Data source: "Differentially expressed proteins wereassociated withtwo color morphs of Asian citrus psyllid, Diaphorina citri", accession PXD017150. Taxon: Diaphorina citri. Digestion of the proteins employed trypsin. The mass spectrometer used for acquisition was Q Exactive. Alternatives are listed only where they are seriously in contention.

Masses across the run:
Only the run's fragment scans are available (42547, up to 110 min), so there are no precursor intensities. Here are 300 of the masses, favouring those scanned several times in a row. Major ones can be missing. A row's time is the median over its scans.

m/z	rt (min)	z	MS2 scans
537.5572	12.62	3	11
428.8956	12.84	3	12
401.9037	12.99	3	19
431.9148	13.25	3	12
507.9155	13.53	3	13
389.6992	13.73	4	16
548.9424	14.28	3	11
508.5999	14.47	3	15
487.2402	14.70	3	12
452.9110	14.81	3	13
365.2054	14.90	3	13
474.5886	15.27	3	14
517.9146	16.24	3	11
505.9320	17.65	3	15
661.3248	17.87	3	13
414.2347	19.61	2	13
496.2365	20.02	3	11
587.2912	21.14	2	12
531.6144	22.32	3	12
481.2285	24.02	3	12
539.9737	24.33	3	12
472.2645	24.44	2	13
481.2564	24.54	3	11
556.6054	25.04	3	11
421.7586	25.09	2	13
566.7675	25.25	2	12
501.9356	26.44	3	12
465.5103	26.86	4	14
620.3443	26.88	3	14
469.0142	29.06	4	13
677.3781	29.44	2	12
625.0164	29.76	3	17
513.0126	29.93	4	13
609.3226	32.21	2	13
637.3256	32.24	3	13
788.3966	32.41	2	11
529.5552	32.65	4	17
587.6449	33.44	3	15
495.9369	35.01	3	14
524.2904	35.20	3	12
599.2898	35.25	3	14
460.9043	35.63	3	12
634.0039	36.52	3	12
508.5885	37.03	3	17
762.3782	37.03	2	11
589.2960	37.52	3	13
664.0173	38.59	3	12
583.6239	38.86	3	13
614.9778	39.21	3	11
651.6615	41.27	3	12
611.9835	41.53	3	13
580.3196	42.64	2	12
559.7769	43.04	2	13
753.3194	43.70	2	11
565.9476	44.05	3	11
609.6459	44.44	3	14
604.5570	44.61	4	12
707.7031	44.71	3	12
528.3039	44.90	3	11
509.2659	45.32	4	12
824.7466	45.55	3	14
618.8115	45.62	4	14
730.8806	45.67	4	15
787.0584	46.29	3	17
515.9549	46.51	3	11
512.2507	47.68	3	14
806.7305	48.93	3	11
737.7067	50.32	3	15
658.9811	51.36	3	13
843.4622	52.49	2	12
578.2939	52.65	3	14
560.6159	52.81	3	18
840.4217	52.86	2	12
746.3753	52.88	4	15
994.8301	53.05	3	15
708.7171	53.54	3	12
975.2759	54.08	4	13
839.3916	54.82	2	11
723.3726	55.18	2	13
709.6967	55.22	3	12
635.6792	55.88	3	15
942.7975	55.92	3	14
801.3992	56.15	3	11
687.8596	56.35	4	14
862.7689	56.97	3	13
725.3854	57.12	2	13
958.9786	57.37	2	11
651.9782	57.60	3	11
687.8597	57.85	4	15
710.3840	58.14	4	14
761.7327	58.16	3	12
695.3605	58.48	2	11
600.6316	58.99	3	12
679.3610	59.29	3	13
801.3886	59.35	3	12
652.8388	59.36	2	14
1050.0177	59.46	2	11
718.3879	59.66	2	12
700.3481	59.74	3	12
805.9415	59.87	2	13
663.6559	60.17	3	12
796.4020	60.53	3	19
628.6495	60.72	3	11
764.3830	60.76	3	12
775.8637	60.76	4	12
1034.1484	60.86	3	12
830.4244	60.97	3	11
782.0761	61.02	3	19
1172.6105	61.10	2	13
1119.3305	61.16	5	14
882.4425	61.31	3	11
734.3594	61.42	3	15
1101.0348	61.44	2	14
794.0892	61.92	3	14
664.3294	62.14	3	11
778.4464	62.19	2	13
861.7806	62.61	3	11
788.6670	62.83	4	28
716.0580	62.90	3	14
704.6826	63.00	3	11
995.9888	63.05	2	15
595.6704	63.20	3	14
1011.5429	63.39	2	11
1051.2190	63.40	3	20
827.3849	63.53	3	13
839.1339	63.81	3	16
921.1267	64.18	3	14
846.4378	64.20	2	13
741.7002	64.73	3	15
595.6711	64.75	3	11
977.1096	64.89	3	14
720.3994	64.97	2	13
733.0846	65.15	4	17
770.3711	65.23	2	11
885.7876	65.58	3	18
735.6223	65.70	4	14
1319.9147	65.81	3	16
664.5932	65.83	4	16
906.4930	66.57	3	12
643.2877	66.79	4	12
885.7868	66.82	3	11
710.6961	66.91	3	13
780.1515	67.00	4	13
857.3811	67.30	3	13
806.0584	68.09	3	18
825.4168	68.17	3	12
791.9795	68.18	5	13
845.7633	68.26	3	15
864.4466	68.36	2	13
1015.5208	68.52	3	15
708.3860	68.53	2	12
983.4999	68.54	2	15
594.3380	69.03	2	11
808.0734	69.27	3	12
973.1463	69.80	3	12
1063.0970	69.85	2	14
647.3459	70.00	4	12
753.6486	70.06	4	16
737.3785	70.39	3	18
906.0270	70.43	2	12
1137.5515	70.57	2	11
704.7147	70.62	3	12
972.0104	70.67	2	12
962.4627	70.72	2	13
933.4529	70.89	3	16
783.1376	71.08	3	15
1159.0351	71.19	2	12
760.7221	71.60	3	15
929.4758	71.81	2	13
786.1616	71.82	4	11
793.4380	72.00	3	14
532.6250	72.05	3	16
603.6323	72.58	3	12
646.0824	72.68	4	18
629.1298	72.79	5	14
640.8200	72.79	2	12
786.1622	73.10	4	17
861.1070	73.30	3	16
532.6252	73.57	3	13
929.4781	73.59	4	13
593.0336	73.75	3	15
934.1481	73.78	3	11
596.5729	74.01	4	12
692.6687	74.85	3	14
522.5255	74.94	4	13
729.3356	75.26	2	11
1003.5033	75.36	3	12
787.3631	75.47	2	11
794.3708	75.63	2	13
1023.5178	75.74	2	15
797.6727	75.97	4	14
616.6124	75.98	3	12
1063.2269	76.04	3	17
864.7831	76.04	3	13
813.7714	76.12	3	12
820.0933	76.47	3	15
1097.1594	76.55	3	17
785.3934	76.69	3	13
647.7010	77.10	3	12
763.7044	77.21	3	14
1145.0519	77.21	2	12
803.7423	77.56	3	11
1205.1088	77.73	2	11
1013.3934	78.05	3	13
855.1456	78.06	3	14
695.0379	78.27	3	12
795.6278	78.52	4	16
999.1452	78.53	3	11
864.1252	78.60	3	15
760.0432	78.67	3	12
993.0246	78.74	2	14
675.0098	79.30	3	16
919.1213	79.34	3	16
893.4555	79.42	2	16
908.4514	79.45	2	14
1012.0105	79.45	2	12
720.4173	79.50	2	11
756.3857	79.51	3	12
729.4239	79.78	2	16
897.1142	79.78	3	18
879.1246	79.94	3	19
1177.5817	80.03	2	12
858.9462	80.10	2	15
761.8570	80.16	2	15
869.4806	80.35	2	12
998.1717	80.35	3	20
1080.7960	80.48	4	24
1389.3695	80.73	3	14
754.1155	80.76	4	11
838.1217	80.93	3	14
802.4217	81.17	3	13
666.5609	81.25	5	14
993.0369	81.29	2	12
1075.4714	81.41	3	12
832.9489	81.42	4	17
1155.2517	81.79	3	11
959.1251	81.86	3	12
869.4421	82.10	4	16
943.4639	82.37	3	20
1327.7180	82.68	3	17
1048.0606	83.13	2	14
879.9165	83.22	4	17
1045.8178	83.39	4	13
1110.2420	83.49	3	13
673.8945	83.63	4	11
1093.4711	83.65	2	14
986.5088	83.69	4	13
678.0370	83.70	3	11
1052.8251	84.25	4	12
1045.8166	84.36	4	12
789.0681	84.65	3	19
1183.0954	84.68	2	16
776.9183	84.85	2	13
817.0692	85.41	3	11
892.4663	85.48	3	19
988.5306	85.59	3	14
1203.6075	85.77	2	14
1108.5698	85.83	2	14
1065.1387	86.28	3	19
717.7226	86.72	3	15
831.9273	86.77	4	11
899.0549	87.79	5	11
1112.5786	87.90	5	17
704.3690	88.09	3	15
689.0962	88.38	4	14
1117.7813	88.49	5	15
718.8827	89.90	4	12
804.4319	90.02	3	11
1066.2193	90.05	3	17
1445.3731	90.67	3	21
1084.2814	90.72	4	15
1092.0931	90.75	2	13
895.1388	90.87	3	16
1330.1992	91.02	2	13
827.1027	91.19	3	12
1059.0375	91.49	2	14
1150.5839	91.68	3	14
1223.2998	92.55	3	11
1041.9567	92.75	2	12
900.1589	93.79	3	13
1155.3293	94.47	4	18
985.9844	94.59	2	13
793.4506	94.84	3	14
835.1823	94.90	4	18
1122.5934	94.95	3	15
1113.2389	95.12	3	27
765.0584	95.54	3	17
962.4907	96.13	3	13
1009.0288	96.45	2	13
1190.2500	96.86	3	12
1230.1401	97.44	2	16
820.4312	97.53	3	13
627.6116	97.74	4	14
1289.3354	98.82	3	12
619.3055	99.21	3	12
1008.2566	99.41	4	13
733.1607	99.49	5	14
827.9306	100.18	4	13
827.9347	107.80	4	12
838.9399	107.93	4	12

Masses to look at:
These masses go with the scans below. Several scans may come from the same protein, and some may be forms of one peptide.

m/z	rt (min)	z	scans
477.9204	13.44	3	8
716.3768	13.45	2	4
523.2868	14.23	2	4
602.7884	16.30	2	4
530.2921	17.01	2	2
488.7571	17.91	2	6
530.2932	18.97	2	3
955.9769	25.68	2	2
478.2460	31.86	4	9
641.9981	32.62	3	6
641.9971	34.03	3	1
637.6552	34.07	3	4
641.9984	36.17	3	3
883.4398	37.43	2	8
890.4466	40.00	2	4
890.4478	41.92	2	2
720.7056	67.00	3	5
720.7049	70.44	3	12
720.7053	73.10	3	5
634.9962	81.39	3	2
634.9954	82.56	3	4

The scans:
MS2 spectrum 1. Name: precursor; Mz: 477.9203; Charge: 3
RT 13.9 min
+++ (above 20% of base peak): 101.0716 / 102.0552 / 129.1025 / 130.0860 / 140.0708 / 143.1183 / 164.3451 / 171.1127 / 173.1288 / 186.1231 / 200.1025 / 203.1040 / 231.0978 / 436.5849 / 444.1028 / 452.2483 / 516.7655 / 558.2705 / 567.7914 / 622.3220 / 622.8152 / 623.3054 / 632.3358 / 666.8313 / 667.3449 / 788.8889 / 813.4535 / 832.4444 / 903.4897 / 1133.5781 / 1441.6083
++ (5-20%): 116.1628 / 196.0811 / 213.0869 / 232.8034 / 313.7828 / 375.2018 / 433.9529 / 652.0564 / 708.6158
Likeliest peptide: VAQTEASLAREEK
Chance of being right: 99%
Source protein: Myosin heavy chain, muscle-like (LOC103512418, A0A3Q0IZQ4)
Annotation: 101.07 = Imm-Q; 102.06 = Imm-E; 129.10 = y1-H2O; 130.09 = y1-NH3; 143.12 = a2; 171.11 = b2; 200.10 = int(AQ); 203.10 = y3 2+; 213.09 = int(TE-H2O); 231.10 = int(TE); 452.25 = y8 2+; 516.77 = y9 2+; 622.32 = y11-H2O 2+; 622.82 = y11-NH3 2+; 632.34 = y5; 832.44 = y7; 903.49 = y8; 1133.58 = y10

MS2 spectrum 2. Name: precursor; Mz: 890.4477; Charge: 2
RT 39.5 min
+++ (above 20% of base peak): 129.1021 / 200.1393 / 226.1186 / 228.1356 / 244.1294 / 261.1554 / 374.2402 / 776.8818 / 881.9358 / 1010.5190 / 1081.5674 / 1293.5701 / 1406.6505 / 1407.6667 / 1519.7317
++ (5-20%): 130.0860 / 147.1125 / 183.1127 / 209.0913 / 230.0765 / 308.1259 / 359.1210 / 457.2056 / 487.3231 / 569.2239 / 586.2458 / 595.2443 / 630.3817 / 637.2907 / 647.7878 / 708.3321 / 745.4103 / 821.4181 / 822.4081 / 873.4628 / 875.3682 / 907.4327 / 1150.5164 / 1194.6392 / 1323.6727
Likeliest peptide: NLNDEIAHQDE[+14.0157]LINK
Chance of being right: 90%
Source protein: Myosin heavy chain, muscle-like (LOC103512418, A0A3Q0IZQ4)
Annotation: 129.10 = y1-H2O; 130.09 = y1-NH3; 147.11 = y1; 200.14 = a2; 228.14 = b2; 230.08 = int(ND); 244.13 = y2-NH3; 261.16 = y2; 359.12 = int(NDE); 374.24 = y3; 457.21 = b4; 487.32 = y4; 569.22 = b5-NH3; 586.25 = b5; 630.38 = y5; 745.41 = y6; 776.88 = y13 2+; 873.46 = y7; 881.94 = precursor-NH3 2+; 907.43 = b8; 1010.52 = y8; 1081.57 = y9; 1150.52 = b10; 1194.64 = y10; 1293.57 = b11; 1323.67 = y11; 1406.65 = b12; 1519.73 = b13

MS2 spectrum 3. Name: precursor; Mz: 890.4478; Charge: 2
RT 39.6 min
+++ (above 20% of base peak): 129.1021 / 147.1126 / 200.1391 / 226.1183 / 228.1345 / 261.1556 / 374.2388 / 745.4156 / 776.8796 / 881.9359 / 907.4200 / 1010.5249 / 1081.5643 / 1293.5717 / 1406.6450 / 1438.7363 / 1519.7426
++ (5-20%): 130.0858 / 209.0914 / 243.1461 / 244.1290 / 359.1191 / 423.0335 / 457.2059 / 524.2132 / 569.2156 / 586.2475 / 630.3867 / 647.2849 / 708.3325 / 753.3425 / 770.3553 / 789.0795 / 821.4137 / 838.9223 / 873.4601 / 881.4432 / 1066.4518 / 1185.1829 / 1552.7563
Same precursor as scan 2 and at about the same time. Recurring here: scan 2's y2, y3, y5, y6, y7, y8, y9 and y13 2+.
Likeliest peptide: NLNDEIAHQDE[+14.0157]LINK
Chance of being right: 85%
Other candidates: another sequence or form [15%]
Source protein: Myosin heavy chain, muscle-like (LOC103512418, A0A3Q0IZQ4)
Annotation: 129.10 = y1-H2O; 130.09 = y1-NH3; 147.11 = y1; 200.14 = a2; 228.13 = b2; 243.15 = y2-H2O; 244.13 = y2-NH3; 261.16 = y2; 359.12 = int(NDE); 374.24 = y3; 457.21 = b4; 524.21 = int(HQDE[+14.0157]); 569.22 = b5-NH3; 586.25 = b5; 630.39 = y5; 647.28 = b11 2+; 745.42 = y6; 753.34 = b7-NH3; 770.36 = b7; 776.88 = y13 2+; 873.46 = y7; 881.44 = precursor-H2O 2+; 881.94 = precursor-NH3 2+; 907.42 = b8; 1010.52 = y8; 1081.56 = y9; 1293.57 = b11; 1406.65 = b12; 1438.74 = y12; 1519.74 = b13; 1552.76 = y13

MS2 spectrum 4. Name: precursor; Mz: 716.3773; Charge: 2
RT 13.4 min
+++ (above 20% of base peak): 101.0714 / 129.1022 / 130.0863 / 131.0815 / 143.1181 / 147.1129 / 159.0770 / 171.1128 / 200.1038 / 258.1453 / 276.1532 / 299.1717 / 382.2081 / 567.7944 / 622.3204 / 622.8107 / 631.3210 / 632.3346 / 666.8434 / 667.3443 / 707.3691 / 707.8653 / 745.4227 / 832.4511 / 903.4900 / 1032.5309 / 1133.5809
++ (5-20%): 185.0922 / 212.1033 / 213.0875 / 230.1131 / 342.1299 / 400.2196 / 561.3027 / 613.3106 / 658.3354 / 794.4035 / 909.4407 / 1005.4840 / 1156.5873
Same neutral mass as scan 1, in a different charge state and at about the same time. Recurring here: that scan's b2, y5, y7, y8 and y10.
Likeliest peptide: VAQTEASLAREEK
Chance of being right: 99%
Source protein: Myosin heavy chain, muscle-like (LOC103512418, A0A3Q0IZQ4)
Annotation: 101.07 = Imm-Q; 129.10 = y1-H2O; 130.09 = y1-NH3; 131.08 = int(AS-CO); 143.12 = a2; 147.11 = y1; 159.08 = int(AS); 171.11 = b2; 200.10 = int(AQ); 212.10 = int(QT-H2O); 230.11 = int(QT); 258.15 = y2-H2O; 276.15 = y2; 299.17 = b3; 382.21 = b4-H2O; 400.22 = b4; 561.30 = y4; 622.32 = y11-H2O 2+; 622.81 = y11-NH3 2+; 631.32 = y11 2+; 632.33 = y5; 658.34 = y12-NH3 2+; 666.84 = y12 2+; 667.34 = y12 2+ isotope; 707.37 = precursor-H2O 2+; 707.87 = precursor-NH3 2+; 745.42 = y6; 832.45 = y7; 903.49 = y8; 1032.53 = y9; 1133.58 = y10; 1156.59 = b11

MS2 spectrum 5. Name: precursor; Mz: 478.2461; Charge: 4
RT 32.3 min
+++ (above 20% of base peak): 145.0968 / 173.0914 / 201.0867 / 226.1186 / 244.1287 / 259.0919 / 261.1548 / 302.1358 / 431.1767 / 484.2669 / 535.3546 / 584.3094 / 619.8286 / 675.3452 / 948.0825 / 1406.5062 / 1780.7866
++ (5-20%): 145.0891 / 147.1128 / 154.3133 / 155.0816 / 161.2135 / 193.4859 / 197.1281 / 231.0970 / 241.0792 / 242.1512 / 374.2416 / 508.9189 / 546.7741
Likeliest peptide: TAEELQAAEDKVNHLNK
Chance of being right: 99%
Source protein: Myosin heavy chain, muscle-like (LOC103512418, A0A3Q0IZQ4)
Annotation: 145.10 = a2; 147.11 = y1; 155.08 = b2-H2O; 173.09 = b2; 201.09 = int(AE); 231.10 = int(EE-CO); 242.15 = int(LQ); 244.13 = y2-NH3; 259.09 = int(EE); 261.15 = y2; 302.14 = b3; 374.24 = y3; 431.18 = b4; 484.27 = y8 2+; 584.31 = y10 2+; 619.83 = y11 2+; 675.35 = y12-NH3 2+

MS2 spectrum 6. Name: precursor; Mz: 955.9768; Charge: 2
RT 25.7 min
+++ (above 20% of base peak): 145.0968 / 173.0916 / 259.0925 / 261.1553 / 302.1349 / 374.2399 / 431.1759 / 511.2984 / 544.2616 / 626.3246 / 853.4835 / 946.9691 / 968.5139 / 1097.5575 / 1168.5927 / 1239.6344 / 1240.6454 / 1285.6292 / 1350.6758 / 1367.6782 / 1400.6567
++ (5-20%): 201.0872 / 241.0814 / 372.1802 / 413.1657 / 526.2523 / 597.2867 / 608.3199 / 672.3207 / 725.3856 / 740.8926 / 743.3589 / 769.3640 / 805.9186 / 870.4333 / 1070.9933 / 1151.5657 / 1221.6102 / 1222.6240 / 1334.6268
Relative to scan 5, the neutral mass is about 0.98 Da heavier. Recurring here: that scan's b2, b3, b4, y2 and y3.
Likeliest peptide: TAEELQAAEDKVN[+0.9840]HLNK
Chance of being right: 99%
Source protein: Myosin heavy chain, muscle-like (LOC103512418, A0A3Q0IZQ4)
Annotation: 145.10 = a2; 173.09 = b2; 201.09 = int(AE); 241.08 = int(EE-H2O); 259.09 = int(EE); 261.16 = y2; 302.13 = b3; 374.24 = y3; 413.17 = b4-H2O; 431.18 = b4; 511.30 = y4; 526.25 = b5-H2O; 544.26 = b5; 626.32 = y5; 672.32 = b6; 725.39 = y6; 740.89 = y13 2+; 743.36 = b7; 769.36 = b14 2+; 853.48 = y7; 946.97 = precursor-H2O 2+; 968.51 = y8; 1097.56 = y9; 1151.57 = y10-NH3; 1168.59 = y10; 1221.61 = y11-H2O; 1222.62 = y11-H2O isotope; 1239.63 = y11; 1240.65 = y11 isotope; 1285.63 = b12; 1350.68 = y12-NH3; 1367.68 = y12; 1400.66 = b13

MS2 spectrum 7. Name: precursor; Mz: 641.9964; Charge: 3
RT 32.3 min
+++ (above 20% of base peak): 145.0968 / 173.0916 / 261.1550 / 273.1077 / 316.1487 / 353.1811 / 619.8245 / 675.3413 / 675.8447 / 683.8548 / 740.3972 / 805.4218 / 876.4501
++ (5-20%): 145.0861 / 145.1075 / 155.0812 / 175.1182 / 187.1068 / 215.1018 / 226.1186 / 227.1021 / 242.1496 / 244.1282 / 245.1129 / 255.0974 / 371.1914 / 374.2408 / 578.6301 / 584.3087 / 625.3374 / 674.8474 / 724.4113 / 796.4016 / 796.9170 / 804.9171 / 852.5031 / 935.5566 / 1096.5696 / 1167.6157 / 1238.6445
Compared with scan 5, this peptide measures about 14.01 Da heavier. The peaks in common include that scan's b2, y2, y3, y10 2+ and y11 2+. Moved by the same mass: that scan's b3 to 316.15.
Likeliest peptide: TAE[+14.0157]ELQAAEDKVNHLNK
Chance of being right: 90%
Source protein: Myosin heavy chain, muscle-like (LOC103512418, A0A3Q0IZQ4)
Annotation: 145.10 = a2; 155.08 = b2-H2O; 173.09 = b2; 187.11 = int(AE[+14.0157]-CO); 215.10 = int(AE[+14.0157]); 242.15 = int(LQ); 244.13 = y2-NH3; 245.11 = int(E[+14.0157]E-CO); 255.10 = int(E[+14.0157]E-H2O); 261.16 = y2; 273.11 = int(E[+14.0157]E); 316.15 = b3; 353.18 = int(ELQ-H2O); 371.19 = int(ELQ); 374.24 = y3; 584.31 = y10 2+; 619.82 = y11 2+; 625.34 = y5; 674.85 = y12-H2O 2+; 675.34 = y12-NH3 2+; 675.84 = y12-NH3 2+ isotope; 683.85 = y12 2+; 724.41 = y6; 740.40 = y13 2+; 796.40 = y14-NH3 2+; 804.92 = y14 2+; 805.42 = y14 2+ isotope; 852.50 = y7; 876.45 = y15 2+; 1096.57 = y9; 1167.62 = y10; 1238.64 = y11

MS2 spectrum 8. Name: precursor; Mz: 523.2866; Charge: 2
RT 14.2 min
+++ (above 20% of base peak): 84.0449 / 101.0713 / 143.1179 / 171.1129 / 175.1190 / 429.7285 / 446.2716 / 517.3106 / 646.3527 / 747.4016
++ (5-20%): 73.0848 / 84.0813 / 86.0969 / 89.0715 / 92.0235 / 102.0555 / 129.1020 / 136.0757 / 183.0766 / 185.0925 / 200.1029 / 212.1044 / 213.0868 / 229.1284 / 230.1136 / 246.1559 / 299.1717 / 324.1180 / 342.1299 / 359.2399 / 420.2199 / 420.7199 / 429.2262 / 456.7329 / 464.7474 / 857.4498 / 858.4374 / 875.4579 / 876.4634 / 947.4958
Relative to scan 1, the neutral mass is about 386.18 Da lighter. Shared peaks include scan 1's b2. Moved by the same mass: that scan's y5 to 246.16 (y2 here), y7 to 446.27 (y4 here), y8 to 517.31 (y5 here), y10 to 747.40 (y7 here).
Likeliest peptide: VAQTEASLAR
Chance of being right: 99%
Source protein: Myosin heavy chain, muscle-like (LOC103512418, A0A3Q0IZQ4)
Annotation: 84.04 = Imm-E-H2O; 86.10 = Imm-L/I; 101.07 = Imm-Q; 102.06 = Imm-E; 143.12 = a2; 171.11 = b2; 175.12 = y1; 200.10 = int(AQ); 212.10 = int(QT-H2O); 229.13 = y2-NH3; 230.11 = int(QT); 246.16 = y2; 299.17 = b3; 359.24 = y3; 429.23 = y8-H2O 2+; 446.27 = y4; 464.75 = y9-H2O 2+; 517.31 = y5; 646.35 = y6; 747.40 = y7; 857.45 = y8-H2O; 858.44 = y8-NH3; 875.46 = y8

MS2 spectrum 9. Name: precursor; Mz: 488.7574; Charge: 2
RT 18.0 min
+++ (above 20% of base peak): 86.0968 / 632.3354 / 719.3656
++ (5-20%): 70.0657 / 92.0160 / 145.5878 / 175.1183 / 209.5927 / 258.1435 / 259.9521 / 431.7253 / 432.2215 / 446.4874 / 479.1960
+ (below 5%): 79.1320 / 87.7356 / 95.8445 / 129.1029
Likeliest peptide: SGLSSIQER
Chance of being right: 99%
Source protein: Myosin heavy chain, muscle-like (LOC103512418, A0A3Q0IZQ4)
Annotation: 86.10 = Imm-L/I; 175.12 = y1; 258.14 = b3; 432.22 = y3; 632.34 = y5; 719.37 = y6

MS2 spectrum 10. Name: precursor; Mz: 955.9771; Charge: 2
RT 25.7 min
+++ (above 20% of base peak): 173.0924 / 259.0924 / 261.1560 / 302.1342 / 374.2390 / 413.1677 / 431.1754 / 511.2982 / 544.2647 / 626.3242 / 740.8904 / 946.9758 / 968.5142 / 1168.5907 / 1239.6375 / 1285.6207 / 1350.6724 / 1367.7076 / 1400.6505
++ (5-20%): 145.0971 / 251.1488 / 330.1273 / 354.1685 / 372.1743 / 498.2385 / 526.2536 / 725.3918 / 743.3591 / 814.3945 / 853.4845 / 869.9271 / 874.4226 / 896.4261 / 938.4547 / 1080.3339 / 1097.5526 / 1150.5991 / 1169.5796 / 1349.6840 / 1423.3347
The same precursor as scan 6 and at about the same time. The peaks in common include that scan's y6, y7, y8, y9, y10, y11, y12 and y13 2+.
Likeliest peptide: TAEELQAAEDKVN[+0.9840]HLNK
Chance of being right: 99%
Source protein: Myosin heavy chain, muscle-like (LOC103512418, A0A3Q0IZQ4)
Annotation: 145.10 = a2; 173.09 = b2; 251.15 = int(HL); 259.09 = int(EE); 261.16 = y2; 302.13 = b3; 330.13 = int(AEE); 372.17 = int(EEL); 374.24 = y3; 413.17 = b4-H2O; 431.18 = b4; 511.30 = y4; 526.25 = b5-H2O; 544.26 = b5; 626.32 = y5; 725.39 = y6; 740.89 = y13 2+; 743.36 = b7; 814.39 = b8; 853.48 = y7; 869.93 = y15 2+; 874.42 = b16-NH3 2+; 946.98 = precursor-H2O 2+; 968.51 = y8; 1097.55 = y9; 1150.60 = y10-H2O; 1168.59 = y10; 1239.64 = y11; 1285.62 = b12; 1349.68 = y12-H2O; 1350.67 = y12-NH3; 1367.71 = y12; 1400.65 = b13

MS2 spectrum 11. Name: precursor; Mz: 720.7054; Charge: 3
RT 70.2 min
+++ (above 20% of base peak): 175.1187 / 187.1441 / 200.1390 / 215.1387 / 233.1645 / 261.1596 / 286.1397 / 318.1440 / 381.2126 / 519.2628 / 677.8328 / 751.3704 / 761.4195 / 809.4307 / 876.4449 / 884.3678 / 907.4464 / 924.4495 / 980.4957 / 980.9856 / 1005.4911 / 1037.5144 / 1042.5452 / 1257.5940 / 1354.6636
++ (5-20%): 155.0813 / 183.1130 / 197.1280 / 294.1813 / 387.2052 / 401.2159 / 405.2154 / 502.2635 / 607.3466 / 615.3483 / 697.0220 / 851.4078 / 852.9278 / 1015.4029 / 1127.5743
Likeliest peptide: unknown

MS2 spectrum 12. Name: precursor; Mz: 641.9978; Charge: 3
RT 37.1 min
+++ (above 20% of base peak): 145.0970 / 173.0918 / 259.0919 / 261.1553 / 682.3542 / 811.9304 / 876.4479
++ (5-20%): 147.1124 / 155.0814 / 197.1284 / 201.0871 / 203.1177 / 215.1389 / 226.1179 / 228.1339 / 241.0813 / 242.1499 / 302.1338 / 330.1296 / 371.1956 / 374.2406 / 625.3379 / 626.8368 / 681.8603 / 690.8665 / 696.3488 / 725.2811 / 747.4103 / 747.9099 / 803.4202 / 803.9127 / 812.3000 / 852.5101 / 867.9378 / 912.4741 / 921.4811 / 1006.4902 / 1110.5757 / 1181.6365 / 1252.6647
Same precursor as scan 7, but 5 min later. A modification may sit on another residue here, which would move the fragments between the two sites. The peaks in common include that scan's b2, y2, y3, y5, y7 and y15 2+.
Likeliest peptide: TAEELQAAE[+14.0157]DKVNHLNK
Chance of being right: 65%
Other candidates: TAEELQAAED[+14.0157]KVNHLNK [25%]
These differ only in where the modification sits.
Source protein: Myosin heavy chain, muscle-like (LOC103512418, A0A3Q0IZQ4)
Annotation, assuming the first: 145.10 = a2; 147.11 = y1; 155.08 = b2-H2O; 173.09 = b2; 201.09 = int(AE); 228.13 = int(LN); 241.08 = int(EE-H2O); 242.15 = int(LQ); 259.09 = int(EE); 261.16 = y2; 302.13 = b3; 330.13 = int(AEE); 371.20 = int(ELQ); 374.24 = y3; 625.34 = y5; 626.84 = y11 2+; 681.86 = y12-H2O 2+; 682.35 = y12-NH3 2+; 690.87 = y12 2+; 747.41 = y13 2+; 747.91 = y13 2+ isotope; 803.42 = y14-NH3 2+; 811.93 = y14 2+; 852.51 = y7; 867.94 = y15-NH3 2+; 876.45 = y15 2+; 1110.58 = y9; 1181.64 = y10; 1252.66 = y11

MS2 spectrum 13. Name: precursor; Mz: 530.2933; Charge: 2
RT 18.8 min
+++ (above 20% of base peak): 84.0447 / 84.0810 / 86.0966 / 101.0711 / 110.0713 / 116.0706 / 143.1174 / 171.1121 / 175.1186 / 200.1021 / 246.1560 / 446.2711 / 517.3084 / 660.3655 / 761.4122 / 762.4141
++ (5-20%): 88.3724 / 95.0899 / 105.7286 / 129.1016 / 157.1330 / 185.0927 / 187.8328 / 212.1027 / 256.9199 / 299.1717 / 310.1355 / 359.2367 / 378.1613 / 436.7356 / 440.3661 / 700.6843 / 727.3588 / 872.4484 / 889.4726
Relative to scan 8, this peptide measures about 14.01 Da heavier. The peaks in common include scan 8's b2, b3, y1, y2, y3, y4 and y5. Shifted by that mass: scan 8's y6 to 660.37, y7 to 761.41, y8 to 889.47.
Likeliest peptide: VAQTE[+14.0157]ASLAR
Chance of being right: 90%
Source protein: Myosin heavy chain, muscle-like (LOC103512418, A0A3Q0IZQ4)
Annotation: 84.04 = Imm-Q-NH3; 86.10 = Imm-L/I; 101.07 = Imm-Q; 143.12 = a2; 171.11 = b2; 175.12 = y1; 200.10 = int(AQ); 246.16 = y2; 299.17 = b3; 359.24 = y3; 446.27 = y4; 517.31 = y5; 660.37 = y6; 761.41 = y7; 872.45 = y8-NH3; 889.47 = y8

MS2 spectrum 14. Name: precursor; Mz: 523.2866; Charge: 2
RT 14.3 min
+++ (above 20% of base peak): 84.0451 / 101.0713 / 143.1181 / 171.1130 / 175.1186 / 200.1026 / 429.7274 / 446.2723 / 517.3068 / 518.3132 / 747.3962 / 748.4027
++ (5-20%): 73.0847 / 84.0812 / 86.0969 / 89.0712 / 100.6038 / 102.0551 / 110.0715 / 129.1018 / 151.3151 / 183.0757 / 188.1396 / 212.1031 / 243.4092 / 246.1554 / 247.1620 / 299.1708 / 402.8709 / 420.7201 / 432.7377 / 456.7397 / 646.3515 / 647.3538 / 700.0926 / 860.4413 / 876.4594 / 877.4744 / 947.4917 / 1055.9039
The same precursor as scan 8 and at about the same time. Shared peaks include scan 8's b2, b3, y1, y2, y4, y5, y6 and y7.
Likeliest peptide: VAQTEASLAR
Chance of being right: 99%
Source protein: Myosin heavy chain, muscle-like (LOC103512418, A0A3Q0IZQ4)
Annotation: 84.05 = Imm-E-H2O; 86.10 = Imm-L/I; 101.07 = Imm-Q; 102.06 = Imm-E; 143.12 = a2; 171.11 = b2; 175.12 = y1; 246.16 = y2; 299.17 = b3; 446.27 = y4; 517.31 = y5; 646.35 = y6; 747.40 = y7

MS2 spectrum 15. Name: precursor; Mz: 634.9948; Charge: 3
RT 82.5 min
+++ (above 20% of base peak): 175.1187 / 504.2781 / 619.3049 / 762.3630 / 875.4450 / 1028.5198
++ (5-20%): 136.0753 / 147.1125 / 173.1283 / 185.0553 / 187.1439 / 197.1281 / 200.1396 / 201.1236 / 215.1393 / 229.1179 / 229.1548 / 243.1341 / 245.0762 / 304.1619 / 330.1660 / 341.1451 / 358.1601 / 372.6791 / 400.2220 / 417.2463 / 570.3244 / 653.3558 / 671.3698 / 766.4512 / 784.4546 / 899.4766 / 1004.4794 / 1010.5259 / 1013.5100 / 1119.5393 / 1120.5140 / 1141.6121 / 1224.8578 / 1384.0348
Likeliest peptide: AKLEQTLDELE[+14.0157]DSLER
Chance of being right: 90%
Source protein: Myosin heavy chain, muscle-like (LOC103512418, A0A3Q0IZQ4)
Annotation: 173.13 = int(SL-CO); 175.12 = y1; 187.14 = int(TL-CO); 197.13 = int(TL-H2O); 200.14 = b2; 201.12 = int(SL); 215.14 = int(TL); 229.12 = int(LD); 243.13 = int(LE); 245.08 = int(DE); 304.16 = y2; 330.17 = int(TLD); 358.16 = int(LDE); 372.68 = y6-H2O 2+; 400.22 = y3-NH3; 417.25 = y3; 504.28 = y4; 570.32 = b5; 619.30 = y5; 653.36 = b6-H2O; 671.37 = b6; 762.36 = y6; 766.45 = b7-H2O; 784.45 = b7; 875.45 = y7; 899.48 = b8; 1004.48 = y8; 1010.53 = b9-H2O; 1028.52 = b9; 1141.61 = b10

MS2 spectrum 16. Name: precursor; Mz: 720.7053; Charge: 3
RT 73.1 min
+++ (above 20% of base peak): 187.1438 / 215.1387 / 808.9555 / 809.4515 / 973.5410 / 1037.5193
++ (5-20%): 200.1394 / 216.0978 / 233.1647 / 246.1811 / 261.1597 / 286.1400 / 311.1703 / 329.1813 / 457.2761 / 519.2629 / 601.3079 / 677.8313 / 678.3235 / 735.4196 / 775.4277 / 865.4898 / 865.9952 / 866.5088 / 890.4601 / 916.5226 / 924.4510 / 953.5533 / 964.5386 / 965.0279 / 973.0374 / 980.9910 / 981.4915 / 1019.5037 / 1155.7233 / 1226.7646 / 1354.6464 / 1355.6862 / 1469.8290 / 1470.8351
Likeliest peptide: AKLEQTLDELEDSLE[+14.0157]REK
Chance of being right: 15%
Other candidates: AKLEQTLDELEDSLERE[+14.0157]K [15%]; AKLEQTLDELEDSLER[+14.0157]EK [5%]; another sequence or form [65%]
These differ only in where the modification sits.
Source protein: Myosin heavy chain, muscle-like (LOC103512418, A0A3Q0IZQ4), if the peptide is right
Annotation, assuming the first: 200.14 = b2; 775.43 = y6; 890.46 = y7; 924.45 = y15 2+; 980.99 = y16 2+; 981.49 = y16 2+ isotope; 1019.50 = y8

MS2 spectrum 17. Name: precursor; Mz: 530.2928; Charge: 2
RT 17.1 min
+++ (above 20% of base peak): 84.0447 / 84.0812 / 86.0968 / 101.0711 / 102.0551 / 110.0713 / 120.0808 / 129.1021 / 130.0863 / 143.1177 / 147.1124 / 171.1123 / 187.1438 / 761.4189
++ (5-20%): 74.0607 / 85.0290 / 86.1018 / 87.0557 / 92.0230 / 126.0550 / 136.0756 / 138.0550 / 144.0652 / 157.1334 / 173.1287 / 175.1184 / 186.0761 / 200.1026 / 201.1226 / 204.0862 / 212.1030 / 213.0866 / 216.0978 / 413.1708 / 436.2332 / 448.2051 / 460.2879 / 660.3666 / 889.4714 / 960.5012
The same precursor as scan 13, but 2 min earlier. Recurring here: that scan's b2, y1, y6, y7 and y8.
Likeliest peptide: VAQTE[+14.0157]ASLAR
Chance of being right: 80%
Other candidates: another sequence or form [20%]
Source protein: Myosin heavy chain, muscle-like (LOC103512418, A0A3Q0IZQ4), if the peptide is right
Annotation: 74.06 = Imm-T; 84.04 = Imm-Q-NH3; 86.10 = Imm-L/I; 101.07 = Imm-Q; 143.12 = a2; 171.11 = b2; 175.12 = y1; 436.23 = y8-H2O 2+; 660.37 = y6; 761.42 = y7; 889.47 = y8; 960.50 = y9

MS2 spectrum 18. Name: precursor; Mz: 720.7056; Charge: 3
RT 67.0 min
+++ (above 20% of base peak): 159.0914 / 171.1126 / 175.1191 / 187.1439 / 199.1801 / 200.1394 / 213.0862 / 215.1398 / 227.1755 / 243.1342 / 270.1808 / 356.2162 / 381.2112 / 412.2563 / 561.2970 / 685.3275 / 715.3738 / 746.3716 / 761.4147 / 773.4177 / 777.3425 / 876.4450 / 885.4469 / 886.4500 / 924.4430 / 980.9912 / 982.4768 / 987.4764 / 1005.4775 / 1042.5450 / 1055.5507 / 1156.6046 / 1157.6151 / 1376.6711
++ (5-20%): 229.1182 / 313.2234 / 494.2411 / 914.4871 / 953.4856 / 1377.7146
Likeliest peptide: unknown

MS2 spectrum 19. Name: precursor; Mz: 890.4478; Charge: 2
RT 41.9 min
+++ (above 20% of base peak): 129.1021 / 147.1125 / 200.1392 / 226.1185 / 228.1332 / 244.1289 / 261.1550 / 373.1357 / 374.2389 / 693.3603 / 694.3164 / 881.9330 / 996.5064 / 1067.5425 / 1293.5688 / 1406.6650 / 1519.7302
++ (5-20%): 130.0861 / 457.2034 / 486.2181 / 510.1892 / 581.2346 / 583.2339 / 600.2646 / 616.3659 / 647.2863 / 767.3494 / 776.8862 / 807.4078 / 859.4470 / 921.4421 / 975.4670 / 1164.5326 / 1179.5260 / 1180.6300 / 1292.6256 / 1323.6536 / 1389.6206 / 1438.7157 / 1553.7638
The same precursor as scan 3, but 2 min later. A modification may sit on another residue here, which would move the fragments between the two sites. Shared peaks include that scan's b11 2+, b12, b13, y1, y2, y3, y12 and y13 2+.
Likeliest peptide: NLNDE[+14.0157]IAHQDELINK
Chance of being right: 90%
Source protein: Myosin heavy chain, muscle-like (LOC103512418, A0A3Q0IZQ4)
Annotation: 129.10 = y1-H2O; 130.09 = y1-NH3; 147.11 = y1; 200.14 = a2; 228.13 = b2; 244.13 = y2-NH3; 261.16 = y2; 373.14 = int(NDE[+14.0157]); 374.24 = y3; 457.20 = b4; 486.22 = int(LNDE[+14.0157]); 583.23 = b5-NH3; 600.26 = b5; 616.37 = y5; 647.29 = b11 2+; 767.35 = b7-NH3; 776.89 = y13 2+; 859.45 = y7; 881.93 = precursor-NH3 2+; 921.44 = b8; 996.51 = y8; 1067.54 = y9; 1164.53 = b10; 1180.63 = y10; 1293.57 = b11; 1389.62 = b12-NH3; 1406.67 = b12; 1438.72 = y12; 1519.73 = b13

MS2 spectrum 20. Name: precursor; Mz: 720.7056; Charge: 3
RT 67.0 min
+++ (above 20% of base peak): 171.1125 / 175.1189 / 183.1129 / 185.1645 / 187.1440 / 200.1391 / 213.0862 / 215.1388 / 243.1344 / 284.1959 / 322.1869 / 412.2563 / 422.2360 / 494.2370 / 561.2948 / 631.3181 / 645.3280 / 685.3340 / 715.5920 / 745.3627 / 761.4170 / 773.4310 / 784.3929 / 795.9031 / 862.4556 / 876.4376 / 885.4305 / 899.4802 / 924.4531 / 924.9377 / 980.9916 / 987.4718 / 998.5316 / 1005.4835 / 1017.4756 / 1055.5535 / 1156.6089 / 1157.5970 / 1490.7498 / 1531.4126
Relative to scan 15, the neutral mass is about 257.13 Da heavier. Shared peaks include scan 15's b2 and b8. Shifted by that mass: that scan's y2 to 561.29 (y4 here), y4 to 761.42 (y6 here), y5 to 876.44 (y7 here).
Likeliest peptide: AKLEQTLDE[+14.0157]LEDSLEREK
Chance of being right: 85%
Other candidates: another sequence or form [15%]
Source protein: Myosin heavy chain, muscle-like (LOC103512418, A0A3Q0IZQ4)
Annotation: 183.11 = b2-NH3; 200.14 = b2; 494.24 = y8-H2O 2+; 561.29 = y4; 631.32 = y10 2+; 745.36 = y12 2+; 761.42 = y6; 795.90 = y13 2+; 876.44 = y7; 899.48 = b8; 924.45 = y15 2+; 980.99 = y16 2+; 987.47 = y8-H2O; 1005.48 = y8

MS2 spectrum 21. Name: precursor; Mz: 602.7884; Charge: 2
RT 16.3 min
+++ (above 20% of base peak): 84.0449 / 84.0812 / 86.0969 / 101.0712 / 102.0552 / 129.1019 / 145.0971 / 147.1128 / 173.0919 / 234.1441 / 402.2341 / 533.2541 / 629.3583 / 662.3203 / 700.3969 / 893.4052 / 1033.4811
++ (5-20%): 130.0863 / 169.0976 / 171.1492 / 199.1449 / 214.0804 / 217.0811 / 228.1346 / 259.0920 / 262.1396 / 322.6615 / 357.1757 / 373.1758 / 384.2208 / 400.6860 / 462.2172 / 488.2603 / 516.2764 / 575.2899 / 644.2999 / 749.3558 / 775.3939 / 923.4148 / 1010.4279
Relative to scan 6, this peptide measures about 706.38 Da lighter. Shared peaks include that scan's b2. Shifted by that mass: scan 6's y8 to 262.14 (y2 here), y10 to 462.22 (y4 here), y11 to 533.25 (y5 here).
Likeliest peptide: TAEELQAAEDK
Chance of being right: 99%
Source protein: Myosin heavy chain, muscle-like (LOC103512418, A0A3Q0IZQ4)
Annotation: 84.04 = Imm-E-H2O; 84.08 = Imm-K-NH3; 86.10 = Imm-L/I; 101.07 = Imm-Q; 102.06 = Imm-E; 129.10 = y1-H2O; 130.09 = y1-NH3; 145.10 = a2; 147.11 = y1; 173.09 = b2; 262.14 = y2; 373.18 = y3-H2O; 384.22 = int(LQAA); 462.22 = y4; 533.25 = y5

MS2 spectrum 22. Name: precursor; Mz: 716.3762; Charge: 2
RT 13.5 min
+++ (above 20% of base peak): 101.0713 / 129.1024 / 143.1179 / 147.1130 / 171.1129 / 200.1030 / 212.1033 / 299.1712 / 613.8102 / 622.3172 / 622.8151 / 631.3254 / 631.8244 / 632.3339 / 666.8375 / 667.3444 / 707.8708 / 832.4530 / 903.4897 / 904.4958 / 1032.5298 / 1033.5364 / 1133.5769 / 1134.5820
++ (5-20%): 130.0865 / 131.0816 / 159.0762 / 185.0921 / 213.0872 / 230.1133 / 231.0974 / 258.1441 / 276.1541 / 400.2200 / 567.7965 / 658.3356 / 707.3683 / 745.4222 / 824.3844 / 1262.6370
The same neutral mass as scan 1, in a different charge state and at about the same time. Recurring here: that scan's b2, y5, y7, y8 and y10.
Likeliest peptide: VAQTEASLAREEK
Chance of being right: 99%
Source protein: Myosin heavy chain, muscle-like (LOC103512418, A0A3Q0IZQ4)
Annotation: 101.07 = Imm-Q; 129.10 = y1-H2O; 130.09 = y1-NH3; 131.08 = int(AS-CO); 143.12 = a2; 147.11 = y1; 159.08 = int(AS); 171.11 = b2; 200.10 = int(AQ); 212.10 = int(QT-H2O); 213.09 = int(TE-H2O); 230.11 = int(QT); 231.10 = int(TE); 258.14 = y2-H2O; 276.15 = y2; 299.17 = b3; 400.22 = b4; 622.32 = y11-H2O 2+; 622.82 = y11-NH3 2+; 631.33 = y11 2+; 632.33 = y5; 658.34 = y12-NH3 2+; 666.84 = y12 2+; 707.37 = precursor-H2O 2+; 707.87 = precursor-NH3 2+; 745.42 = y6; 832.45 = y7; 903.49 = y8; 904.50 = y8 isotope; 1032.53 = y9; 1033.54 = y9 isotope; 1133.58 = y10

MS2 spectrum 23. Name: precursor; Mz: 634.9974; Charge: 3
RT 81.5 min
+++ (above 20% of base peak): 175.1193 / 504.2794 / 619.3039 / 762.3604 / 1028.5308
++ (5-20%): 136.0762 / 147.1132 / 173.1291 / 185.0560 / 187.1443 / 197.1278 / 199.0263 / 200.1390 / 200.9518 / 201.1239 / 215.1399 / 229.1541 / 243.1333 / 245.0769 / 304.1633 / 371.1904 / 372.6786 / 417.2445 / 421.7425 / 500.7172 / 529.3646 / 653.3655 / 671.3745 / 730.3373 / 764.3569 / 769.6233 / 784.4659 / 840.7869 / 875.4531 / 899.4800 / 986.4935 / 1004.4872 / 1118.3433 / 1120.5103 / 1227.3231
The same precursor as scan 15. Recurring here: that scan's y1, y2, y3, y4, y5, y6, y7 and y8.
Likeliest peptide: AKLEQTLDELE[+14.0157]DSLER
Chance of being right: 90%
Source protein: Myosin heavy chain, muscle-like (LOC103512418, A0A3Q0IZQ4)
Annotation: 173.13 = int(SL-CO); 175.12 = y1; 187.14 = int(TL-CO); 197.13 = int(TL-H2O); 200.14 = b2; 201.12 = int(SL); 215.14 = int(TL); 243.13 = int(LE); 245.08 = int(DE); 304.16 = y2; 371.19 = int(LEQ); 372.68 = y6-H2O 2+; 417.24 = y3; 504.28 = y4; 619.30 = y5; 653.37 = b6-H2O; 671.37 = b6; 762.36 = y6; 784.47 = b7; 875.45 = y7; 899.48 = b8; 986.49 = y8-H2O; 1004.49 = y8; 1028.53 = b9

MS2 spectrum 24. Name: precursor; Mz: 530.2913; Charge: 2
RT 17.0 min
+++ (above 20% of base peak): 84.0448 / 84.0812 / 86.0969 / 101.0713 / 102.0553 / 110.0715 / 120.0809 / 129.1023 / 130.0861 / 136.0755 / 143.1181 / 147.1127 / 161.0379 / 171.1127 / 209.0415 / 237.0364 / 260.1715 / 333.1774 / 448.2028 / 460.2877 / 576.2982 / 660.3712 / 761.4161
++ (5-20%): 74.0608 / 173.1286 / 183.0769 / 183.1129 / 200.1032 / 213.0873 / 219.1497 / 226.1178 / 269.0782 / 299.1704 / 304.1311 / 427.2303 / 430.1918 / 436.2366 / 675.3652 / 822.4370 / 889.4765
Same precursor as scan 13, but 2 min earlier. A modification may sit on another residue here, which would move the fragments between the two sites. Shared peaks include scan 13's b2, b3, y6, y7 and y8.
Likeliest peptide: VAQTEASLAR[+14.0157]
Chance of being right: 80%
Other candidates: VAQTE[+14.0157]ASLAR [10%]
These differ only in where the modification sits.
Source protein: Myosin heavy chain, muscle-like (LOC103512418, A0A3Q0IZQ4)
Annotation, assuming the first: 74.06 = Imm-T; 84.04 = Imm-E-H2O; 86.10 = Imm-L/I; 101.07 = Imm-Q; 102.06 = Imm-E; 143.12 = a2; 171.11 = b2; 260.17 = y2; 299.17 = b3; 430.19 = int(AQTE); 436.24 = y8-H2O 2+; 460.29 = y4; 660.37 = y6; 761.42 = y7; 889.48 = y8

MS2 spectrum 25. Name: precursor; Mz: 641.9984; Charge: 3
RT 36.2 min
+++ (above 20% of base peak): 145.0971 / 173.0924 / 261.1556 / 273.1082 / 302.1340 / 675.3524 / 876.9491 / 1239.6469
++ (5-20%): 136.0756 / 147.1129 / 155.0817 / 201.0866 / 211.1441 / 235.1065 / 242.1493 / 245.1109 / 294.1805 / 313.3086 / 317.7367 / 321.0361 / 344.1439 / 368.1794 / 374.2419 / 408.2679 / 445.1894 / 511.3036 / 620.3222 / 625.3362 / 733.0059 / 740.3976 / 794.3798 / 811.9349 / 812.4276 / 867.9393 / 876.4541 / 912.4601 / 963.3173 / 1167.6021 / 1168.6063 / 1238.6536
The same precursor as scan 7, but 4 min later. A modification may sit on another residue here, which would move the fragments between the two sites. Shared peaks include scan 7's b2, y2, y3, y5, y10, y11, y13 2+ and y15 2+.
Likeliest peptide: TAEE[+14.0157]LQAAEDKVNHLNK
Chance of being right: 90%
Source protein: Myosin heavy chain, muscle-like (LOC103512418, A0A3Q0IZQ4)
Annotation: 145.10 = a2; 147.11 = y1; 155.08 = b2-H2O; 173.09 = b2; 201.09 = int(AE); 242.15 = int(LQ); 261.16 = y2; 273.11 = int(EE[+14.0157]); 302.13 = b3; 344.14 = int(AEE[+14.0157]); 374.24 = y3; 445.19 = b4; 511.30 = y4; 625.34 = y5; 675.35 = y12-NH3 2+; 740.40 = y13 2+; 811.93 = y14 2+; 867.94 = y15-NH3 2+; 876.45 = y15 2+; 876.95 = y15 2+ isotope; 1167.60 = y10; 1238.65 = y11

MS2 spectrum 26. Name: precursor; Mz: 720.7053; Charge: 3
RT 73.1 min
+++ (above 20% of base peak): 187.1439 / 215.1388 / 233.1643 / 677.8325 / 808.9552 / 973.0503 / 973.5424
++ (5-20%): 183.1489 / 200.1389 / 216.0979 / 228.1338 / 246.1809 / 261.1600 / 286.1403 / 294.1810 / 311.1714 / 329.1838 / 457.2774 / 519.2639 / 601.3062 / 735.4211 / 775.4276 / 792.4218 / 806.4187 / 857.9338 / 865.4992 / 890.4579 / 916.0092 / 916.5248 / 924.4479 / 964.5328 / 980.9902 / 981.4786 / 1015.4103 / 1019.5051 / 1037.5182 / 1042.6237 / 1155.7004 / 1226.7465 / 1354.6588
Likeliest peptide: AKLEQTLDELEDSLERE[+14.0157]K
Chance of being right: 15%
Other candidates: AKLEQTLDELEDSLE[+14.0157]REK [15%]; AKLEQTLDELEDSLER[+14.0157]EK [5%]; another sequence or form [65%]
These differ only in where the modification sits.
Source protein: Myosin heavy chain, muscle-like (LOC103512418, A0A3Q0IZQ4), if the peptide is right
Annotation, assuming the first: 200.14 = b2; 775.43 = y6; 857.93 = b15 2+; 890.46 = y7; 924.45 = y15 2+; 980.99 = y16 2+; 1019.51 = y8

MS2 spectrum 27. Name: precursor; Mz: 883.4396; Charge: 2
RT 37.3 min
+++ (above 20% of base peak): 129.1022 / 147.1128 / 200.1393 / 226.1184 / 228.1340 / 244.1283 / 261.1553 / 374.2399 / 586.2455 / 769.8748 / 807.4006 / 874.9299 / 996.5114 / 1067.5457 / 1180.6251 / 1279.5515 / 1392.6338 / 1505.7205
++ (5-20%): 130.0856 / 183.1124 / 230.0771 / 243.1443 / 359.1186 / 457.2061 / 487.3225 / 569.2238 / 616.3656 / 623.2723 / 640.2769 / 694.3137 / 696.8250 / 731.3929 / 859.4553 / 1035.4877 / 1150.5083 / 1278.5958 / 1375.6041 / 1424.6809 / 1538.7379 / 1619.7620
Relative to scan 2, the neutral mass is about 14.02 Da lighter. Shared peaks include scan 2's b2, b4, b5, b10, y1, y2, y3 and y4. Moved by the same mass: scan 2's b11 to 1279.55, b12 to 1392.63, b13 to 1505.72, y5 to 616.37, y6 to 731.39.
Likeliest peptide: NLNDEIAHQDELINK
Chance of being right: 99%
Source protein: Myosin heavy chain, muscle-like (LOC103512418, A0A3Q0IZQ4)
Annotation: 129.10 = y1-H2O; 130.09 = y1-NH3; 147.11 = y1; 200.14 = a2; 228.13 = b2; 230.08 = int(ND); 243.14 = y2-H2O; 244.13 = y2-NH3; 261.16 = y2; 359.12 = int(NDE); 374.24 = y3; 457.21 = b4; 487.32 = y4; 569.22 = b5-NH3; 586.25 = b5; 616.37 = y5; 640.28 = b11 2+; 696.83 = b12 2+; 731.39 = y6; 769.87 = y13 2+; 859.46 = y7; 874.93 = precursor-NH3 2+; 996.51 = y8; 1035.49 = b9; 1067.55 = y9; 1150.51 = b10; 1180.63 = y10; 1279.55 = b11; 1375.60 = b12-NH3; 1392.63 = b12; 1505.72 = b13; 1538.74 = y13; 1619.76 = b14

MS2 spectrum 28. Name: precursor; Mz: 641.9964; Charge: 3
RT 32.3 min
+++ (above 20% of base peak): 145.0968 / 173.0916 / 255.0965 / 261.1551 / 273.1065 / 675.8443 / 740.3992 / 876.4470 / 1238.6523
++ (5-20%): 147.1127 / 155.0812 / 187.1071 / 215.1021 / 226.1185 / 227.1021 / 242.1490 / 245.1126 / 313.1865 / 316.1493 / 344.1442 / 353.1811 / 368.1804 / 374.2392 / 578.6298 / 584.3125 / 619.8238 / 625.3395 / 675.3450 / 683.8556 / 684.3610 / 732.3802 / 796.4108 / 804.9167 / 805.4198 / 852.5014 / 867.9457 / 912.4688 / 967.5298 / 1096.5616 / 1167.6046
Same precursor as scan 7 and at about the same time. The peaks in common include scan 7's y10, y10 2+, y11, y11 2+, y12 2+, y13 2+, y14 2+ and y15 2+.
Likeliest peptide: TAE[+14.0157]ELQAAEDKVNHLNK
Chance of being right: 90%
Source protein: Myosin heavy chain, muscle-like (LOC103512418, A0A3Q0IZQ4)
Annotation: 145.10 = a2; 147.11 = y1; 155.08 = b2-H2O; 173.09 = b2; 187.11 = int(AE[+14.0157]-CO); 215.10 = int(AE[+14.0157]); 242.15 = int(LQ); 245.11 = int(E[+14.0157]E-CO); 255.10 = int(E[+14.0157]E-H2O); 261.16 = y2; 273.11 = int(E[+14.0157]E); 313.19 = int(LQA); 316.15 = b3; 344.14 = int(AE[+14.0157]E); 374.24 = y3; 584.31 = y10 2+; 619.82 = y11 2+; 625.34 = y5; 675.35 = y12-NH3 2+; 675.84 = y12-NH3 2+ isotope; 683.86 = y12 2+; 684.36 = y12 2+ isotope; 740.40 = y13 2+; 796.41 = y14-NH3 2+; 804.92 = y14 2+; 805.42 = y14 2+ isotope; 852.50 = y7; 876.45 = y15 2+; 967.53 = y8; 1096.56 = y9; 1167.60 = y10; 1238.65 = y11

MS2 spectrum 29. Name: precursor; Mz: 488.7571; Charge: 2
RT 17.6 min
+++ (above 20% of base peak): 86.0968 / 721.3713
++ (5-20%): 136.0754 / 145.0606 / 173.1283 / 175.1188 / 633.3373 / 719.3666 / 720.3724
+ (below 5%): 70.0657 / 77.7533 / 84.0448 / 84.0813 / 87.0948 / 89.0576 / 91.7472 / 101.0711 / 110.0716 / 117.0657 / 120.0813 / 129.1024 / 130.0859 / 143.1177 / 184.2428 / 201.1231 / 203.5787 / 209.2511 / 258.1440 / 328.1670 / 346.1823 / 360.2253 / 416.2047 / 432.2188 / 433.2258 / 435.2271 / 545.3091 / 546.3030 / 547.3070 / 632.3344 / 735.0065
The same precursor as scan 9 and at about the same time. Recurring here: scan 9's b3, y1, y3, y5 and y6.
Likeliest peptide: SGLSSIQER
Chance of being right: 99%
Source protein: Myosin heavy chain, muscle-like (LOC103512418, A0A3Q0IZQ4)
Annotation: 84.04 = Imm-E-H2O; 86.10 = Imm-L/I; 101.07 = Imm-Q; 117.07 = a2; 145.06 = b2; 173.13 = int(LS-CO); 175.12 = y1; 201.12 = int(LS); 258.14 = b3; 432.22 = y3; 632.33 = y5; 719.37 = y6

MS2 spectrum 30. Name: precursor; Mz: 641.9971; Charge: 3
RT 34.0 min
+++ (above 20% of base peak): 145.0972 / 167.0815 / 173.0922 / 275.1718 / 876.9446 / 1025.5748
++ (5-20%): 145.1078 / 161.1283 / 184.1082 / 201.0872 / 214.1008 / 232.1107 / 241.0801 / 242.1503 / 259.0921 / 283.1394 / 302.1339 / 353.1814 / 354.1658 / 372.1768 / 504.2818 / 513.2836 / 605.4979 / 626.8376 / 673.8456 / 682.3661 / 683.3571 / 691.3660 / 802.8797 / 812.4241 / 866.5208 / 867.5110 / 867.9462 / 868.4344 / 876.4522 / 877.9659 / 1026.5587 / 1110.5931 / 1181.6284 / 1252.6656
Likeliest peptide: unidentified

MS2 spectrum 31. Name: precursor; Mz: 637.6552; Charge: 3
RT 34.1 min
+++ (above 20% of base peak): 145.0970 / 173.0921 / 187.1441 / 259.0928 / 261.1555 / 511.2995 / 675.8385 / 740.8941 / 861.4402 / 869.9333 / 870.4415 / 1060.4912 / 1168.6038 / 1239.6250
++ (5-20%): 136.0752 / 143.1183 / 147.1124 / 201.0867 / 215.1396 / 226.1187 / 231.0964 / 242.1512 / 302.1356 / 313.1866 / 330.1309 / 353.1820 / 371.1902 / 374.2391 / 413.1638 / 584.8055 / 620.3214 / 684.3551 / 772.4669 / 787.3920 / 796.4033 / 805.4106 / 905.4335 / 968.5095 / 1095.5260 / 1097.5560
The same neutral mass as scan 10, in a different charge state, but 8 min later. The peaks in common include scan 10's y3, y4, y8, y9, y10, y11, y13 2+ and y15 2+.
Likeliest peptide: TAEELQAAEDKVN[+0.9840]HLNK
Chance of being right: 95%
Source protein: Myosin heavy chain, muscle-like (LOC103512418, A0A3Q0IZQ4)
Annotation: 145.10 = a2; 147.11 = y1; 173.09 = b2; 201.09 = int(AE); 231.10 = int(EE-CO); 242.15 = int(LQ); 259.09 = int(EE); 261.16 = y2; 302.14 = b3; 313.19 = int(LQA); 330.13 = int(AEE); 353.18 = int(ELQ-H2O); 371.19 = int(ELQ); 374.24 = y3; 413.16 = b4-H2O; 511.30 = y4; 584.81 = y10 2+; 620.32 = y11 2+; 675.84 = y12-NH3 2+; 684.36 = y12 2+; 740.89 = y13 2+; 796.40 = y14-H2O 2+; 805.41 = y14 2+; 869.93 = y15 2+; 870.44 = y15 2+ isotope; 968.51 = y8; 1097.56 = y9; 1168.60 = y10; 1239.63 = y11

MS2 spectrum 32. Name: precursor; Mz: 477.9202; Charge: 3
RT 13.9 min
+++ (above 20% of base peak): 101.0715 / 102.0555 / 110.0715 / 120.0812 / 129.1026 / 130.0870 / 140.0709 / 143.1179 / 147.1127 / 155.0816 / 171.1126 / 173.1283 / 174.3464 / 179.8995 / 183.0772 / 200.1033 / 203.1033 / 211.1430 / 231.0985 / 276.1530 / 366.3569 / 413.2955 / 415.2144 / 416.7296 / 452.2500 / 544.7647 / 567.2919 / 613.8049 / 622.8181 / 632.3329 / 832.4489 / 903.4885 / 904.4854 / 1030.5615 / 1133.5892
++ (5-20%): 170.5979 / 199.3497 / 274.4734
Same precursor as scan 1 and at about the same time. The peaks in common include that scan's b2, y3 2+, y5, y7, y8, y8 2+ and y10.
Likeliest peptide: VAQTEASLAREEK
Chance of being right: 99%
Source protein: Myosin heavy chain, muscle-like (LOC103512418, A0A3Q0IZQ4)
Annotation: 101.07 = Imm-Q; 102.06 = Imm-E; 129.10 = y1-H2O; 130.09 = y1-NH3; 143.12 = a2; 147.11 = y1; 171.11 = b2; 203.10 = y3 2+; 276.15 = y2; 416.73 = y7 2+; 452.25 = y8 2+; 567.29 = y10 2+; 622.82 = y11-NH3 2+; 632.33 = y5; 832.45 = y7; 903.49 = y8; 904.49 = y8 isotope; 1133.59 = y10

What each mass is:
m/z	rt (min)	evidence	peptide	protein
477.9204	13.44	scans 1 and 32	VAQTEASLAREEK	Myosin heavy chain, muscle-like (A0A3Q0IZQ4)
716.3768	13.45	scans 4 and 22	VAQTEASLAREEK	Myosin heavy chain, muscle-like (A0A3Q0IZQ4)
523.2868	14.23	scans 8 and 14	VAQTEASLAR	Myosin heavy chain, muscle-like (A0A3Q0IZQ4)
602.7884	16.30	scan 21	TAEELQAAEDK	Myosin heavy chain, muscle-like (A0A3Q0IZQ4)
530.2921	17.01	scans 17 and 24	VAQTE[+14.0157]ASLAR (uncertain)	Myosin heavy chain, muscle-like (A0A3Q0IZQ4), if the peptide is right
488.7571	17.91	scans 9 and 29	SGLSSIQER	Myosin heavy chain, muscle-like (A0A3Q0IZQ4)
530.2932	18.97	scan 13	VAQTE[+14.0157]ASLAR	Myosin heavy chain, muscle-like (A0A3Q0IZQ4)
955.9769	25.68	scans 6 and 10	TAEELQAAEDKVN[+0.9840]HLNK	Myosin heavy chain, muscle-like (A0A3Q0IZQ4)
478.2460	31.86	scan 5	TAEELQAAEDKVNHLNK	Myosin heavy chain, muscle-like (A0A3Q0IZQ4)
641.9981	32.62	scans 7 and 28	TAE[+14.0157]ELQAAEDKVNHLNK	Myosin heavy chain, muscle-like (A0A3Q0IZQ4)
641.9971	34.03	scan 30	no label	-
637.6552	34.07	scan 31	TAEELQAAEDKVN[+0.9840]HLNK	Myosin heavy chain, muscle-like (A0A3Q0IZQ4)
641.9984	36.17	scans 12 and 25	TAEE[+14.0157]LQAAEDKVNHLNK	Myosin heavy chain, muscle-like (A0A3Q0IZQ4)
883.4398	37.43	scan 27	NLNDEIAHQDELINK	Myosin heavy chain, muscle-like (A0A3Q0IZQ4)
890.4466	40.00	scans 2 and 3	NLNDEIAHQDE[+14.0157]LINK	Myosin heavy chain, muscle-like (A0A3Q0IZQ4)
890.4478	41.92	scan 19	NLNDE[+14.0157]IAHQDELINK	Myosin heavy chain, muscle-like (A0A3Q0IZQ4)
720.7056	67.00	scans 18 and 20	AKLEQTLDE[+14.0157]LEDSLEREK	Myosin heavy chain, muscle-like (A0A3Q0IZQ4)
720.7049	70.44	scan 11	no label	-
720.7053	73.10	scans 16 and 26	AKLEQTLDELEDSLERE[+14.0157]K (only a guess)	Myosin heavy chain, muscle-like (A0A3Q0IZQ4), if the peptide is right
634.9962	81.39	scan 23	AKLEQTLDELE[+14.0157]DSLER	Myosin heavy chain, muscle-like (A0A3Q0IZQ4)
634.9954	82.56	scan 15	AKLEQTLDELE[+14.0157]DSLER	Myosin heavy chain, muscle-like (A0A3Q0IZQ4)

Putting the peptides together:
- Scans 1, 2, 3, 4, 5, 6, 7, 8, 9, 10, 12, 13, 14, 15, 19, 20, 21, 22, 23, 24, 25, 27, 28, 29, 31 and 32: 8 peptides of Myosin heavy chain, muscle-like (LOC103512418, A0A3Q0IZQ4). These scans cover residues 202-214, 242-250, 280-294, 309-325 and 328-345 of its 1228 residues. Scans 16, 17 and 26 may belong here too.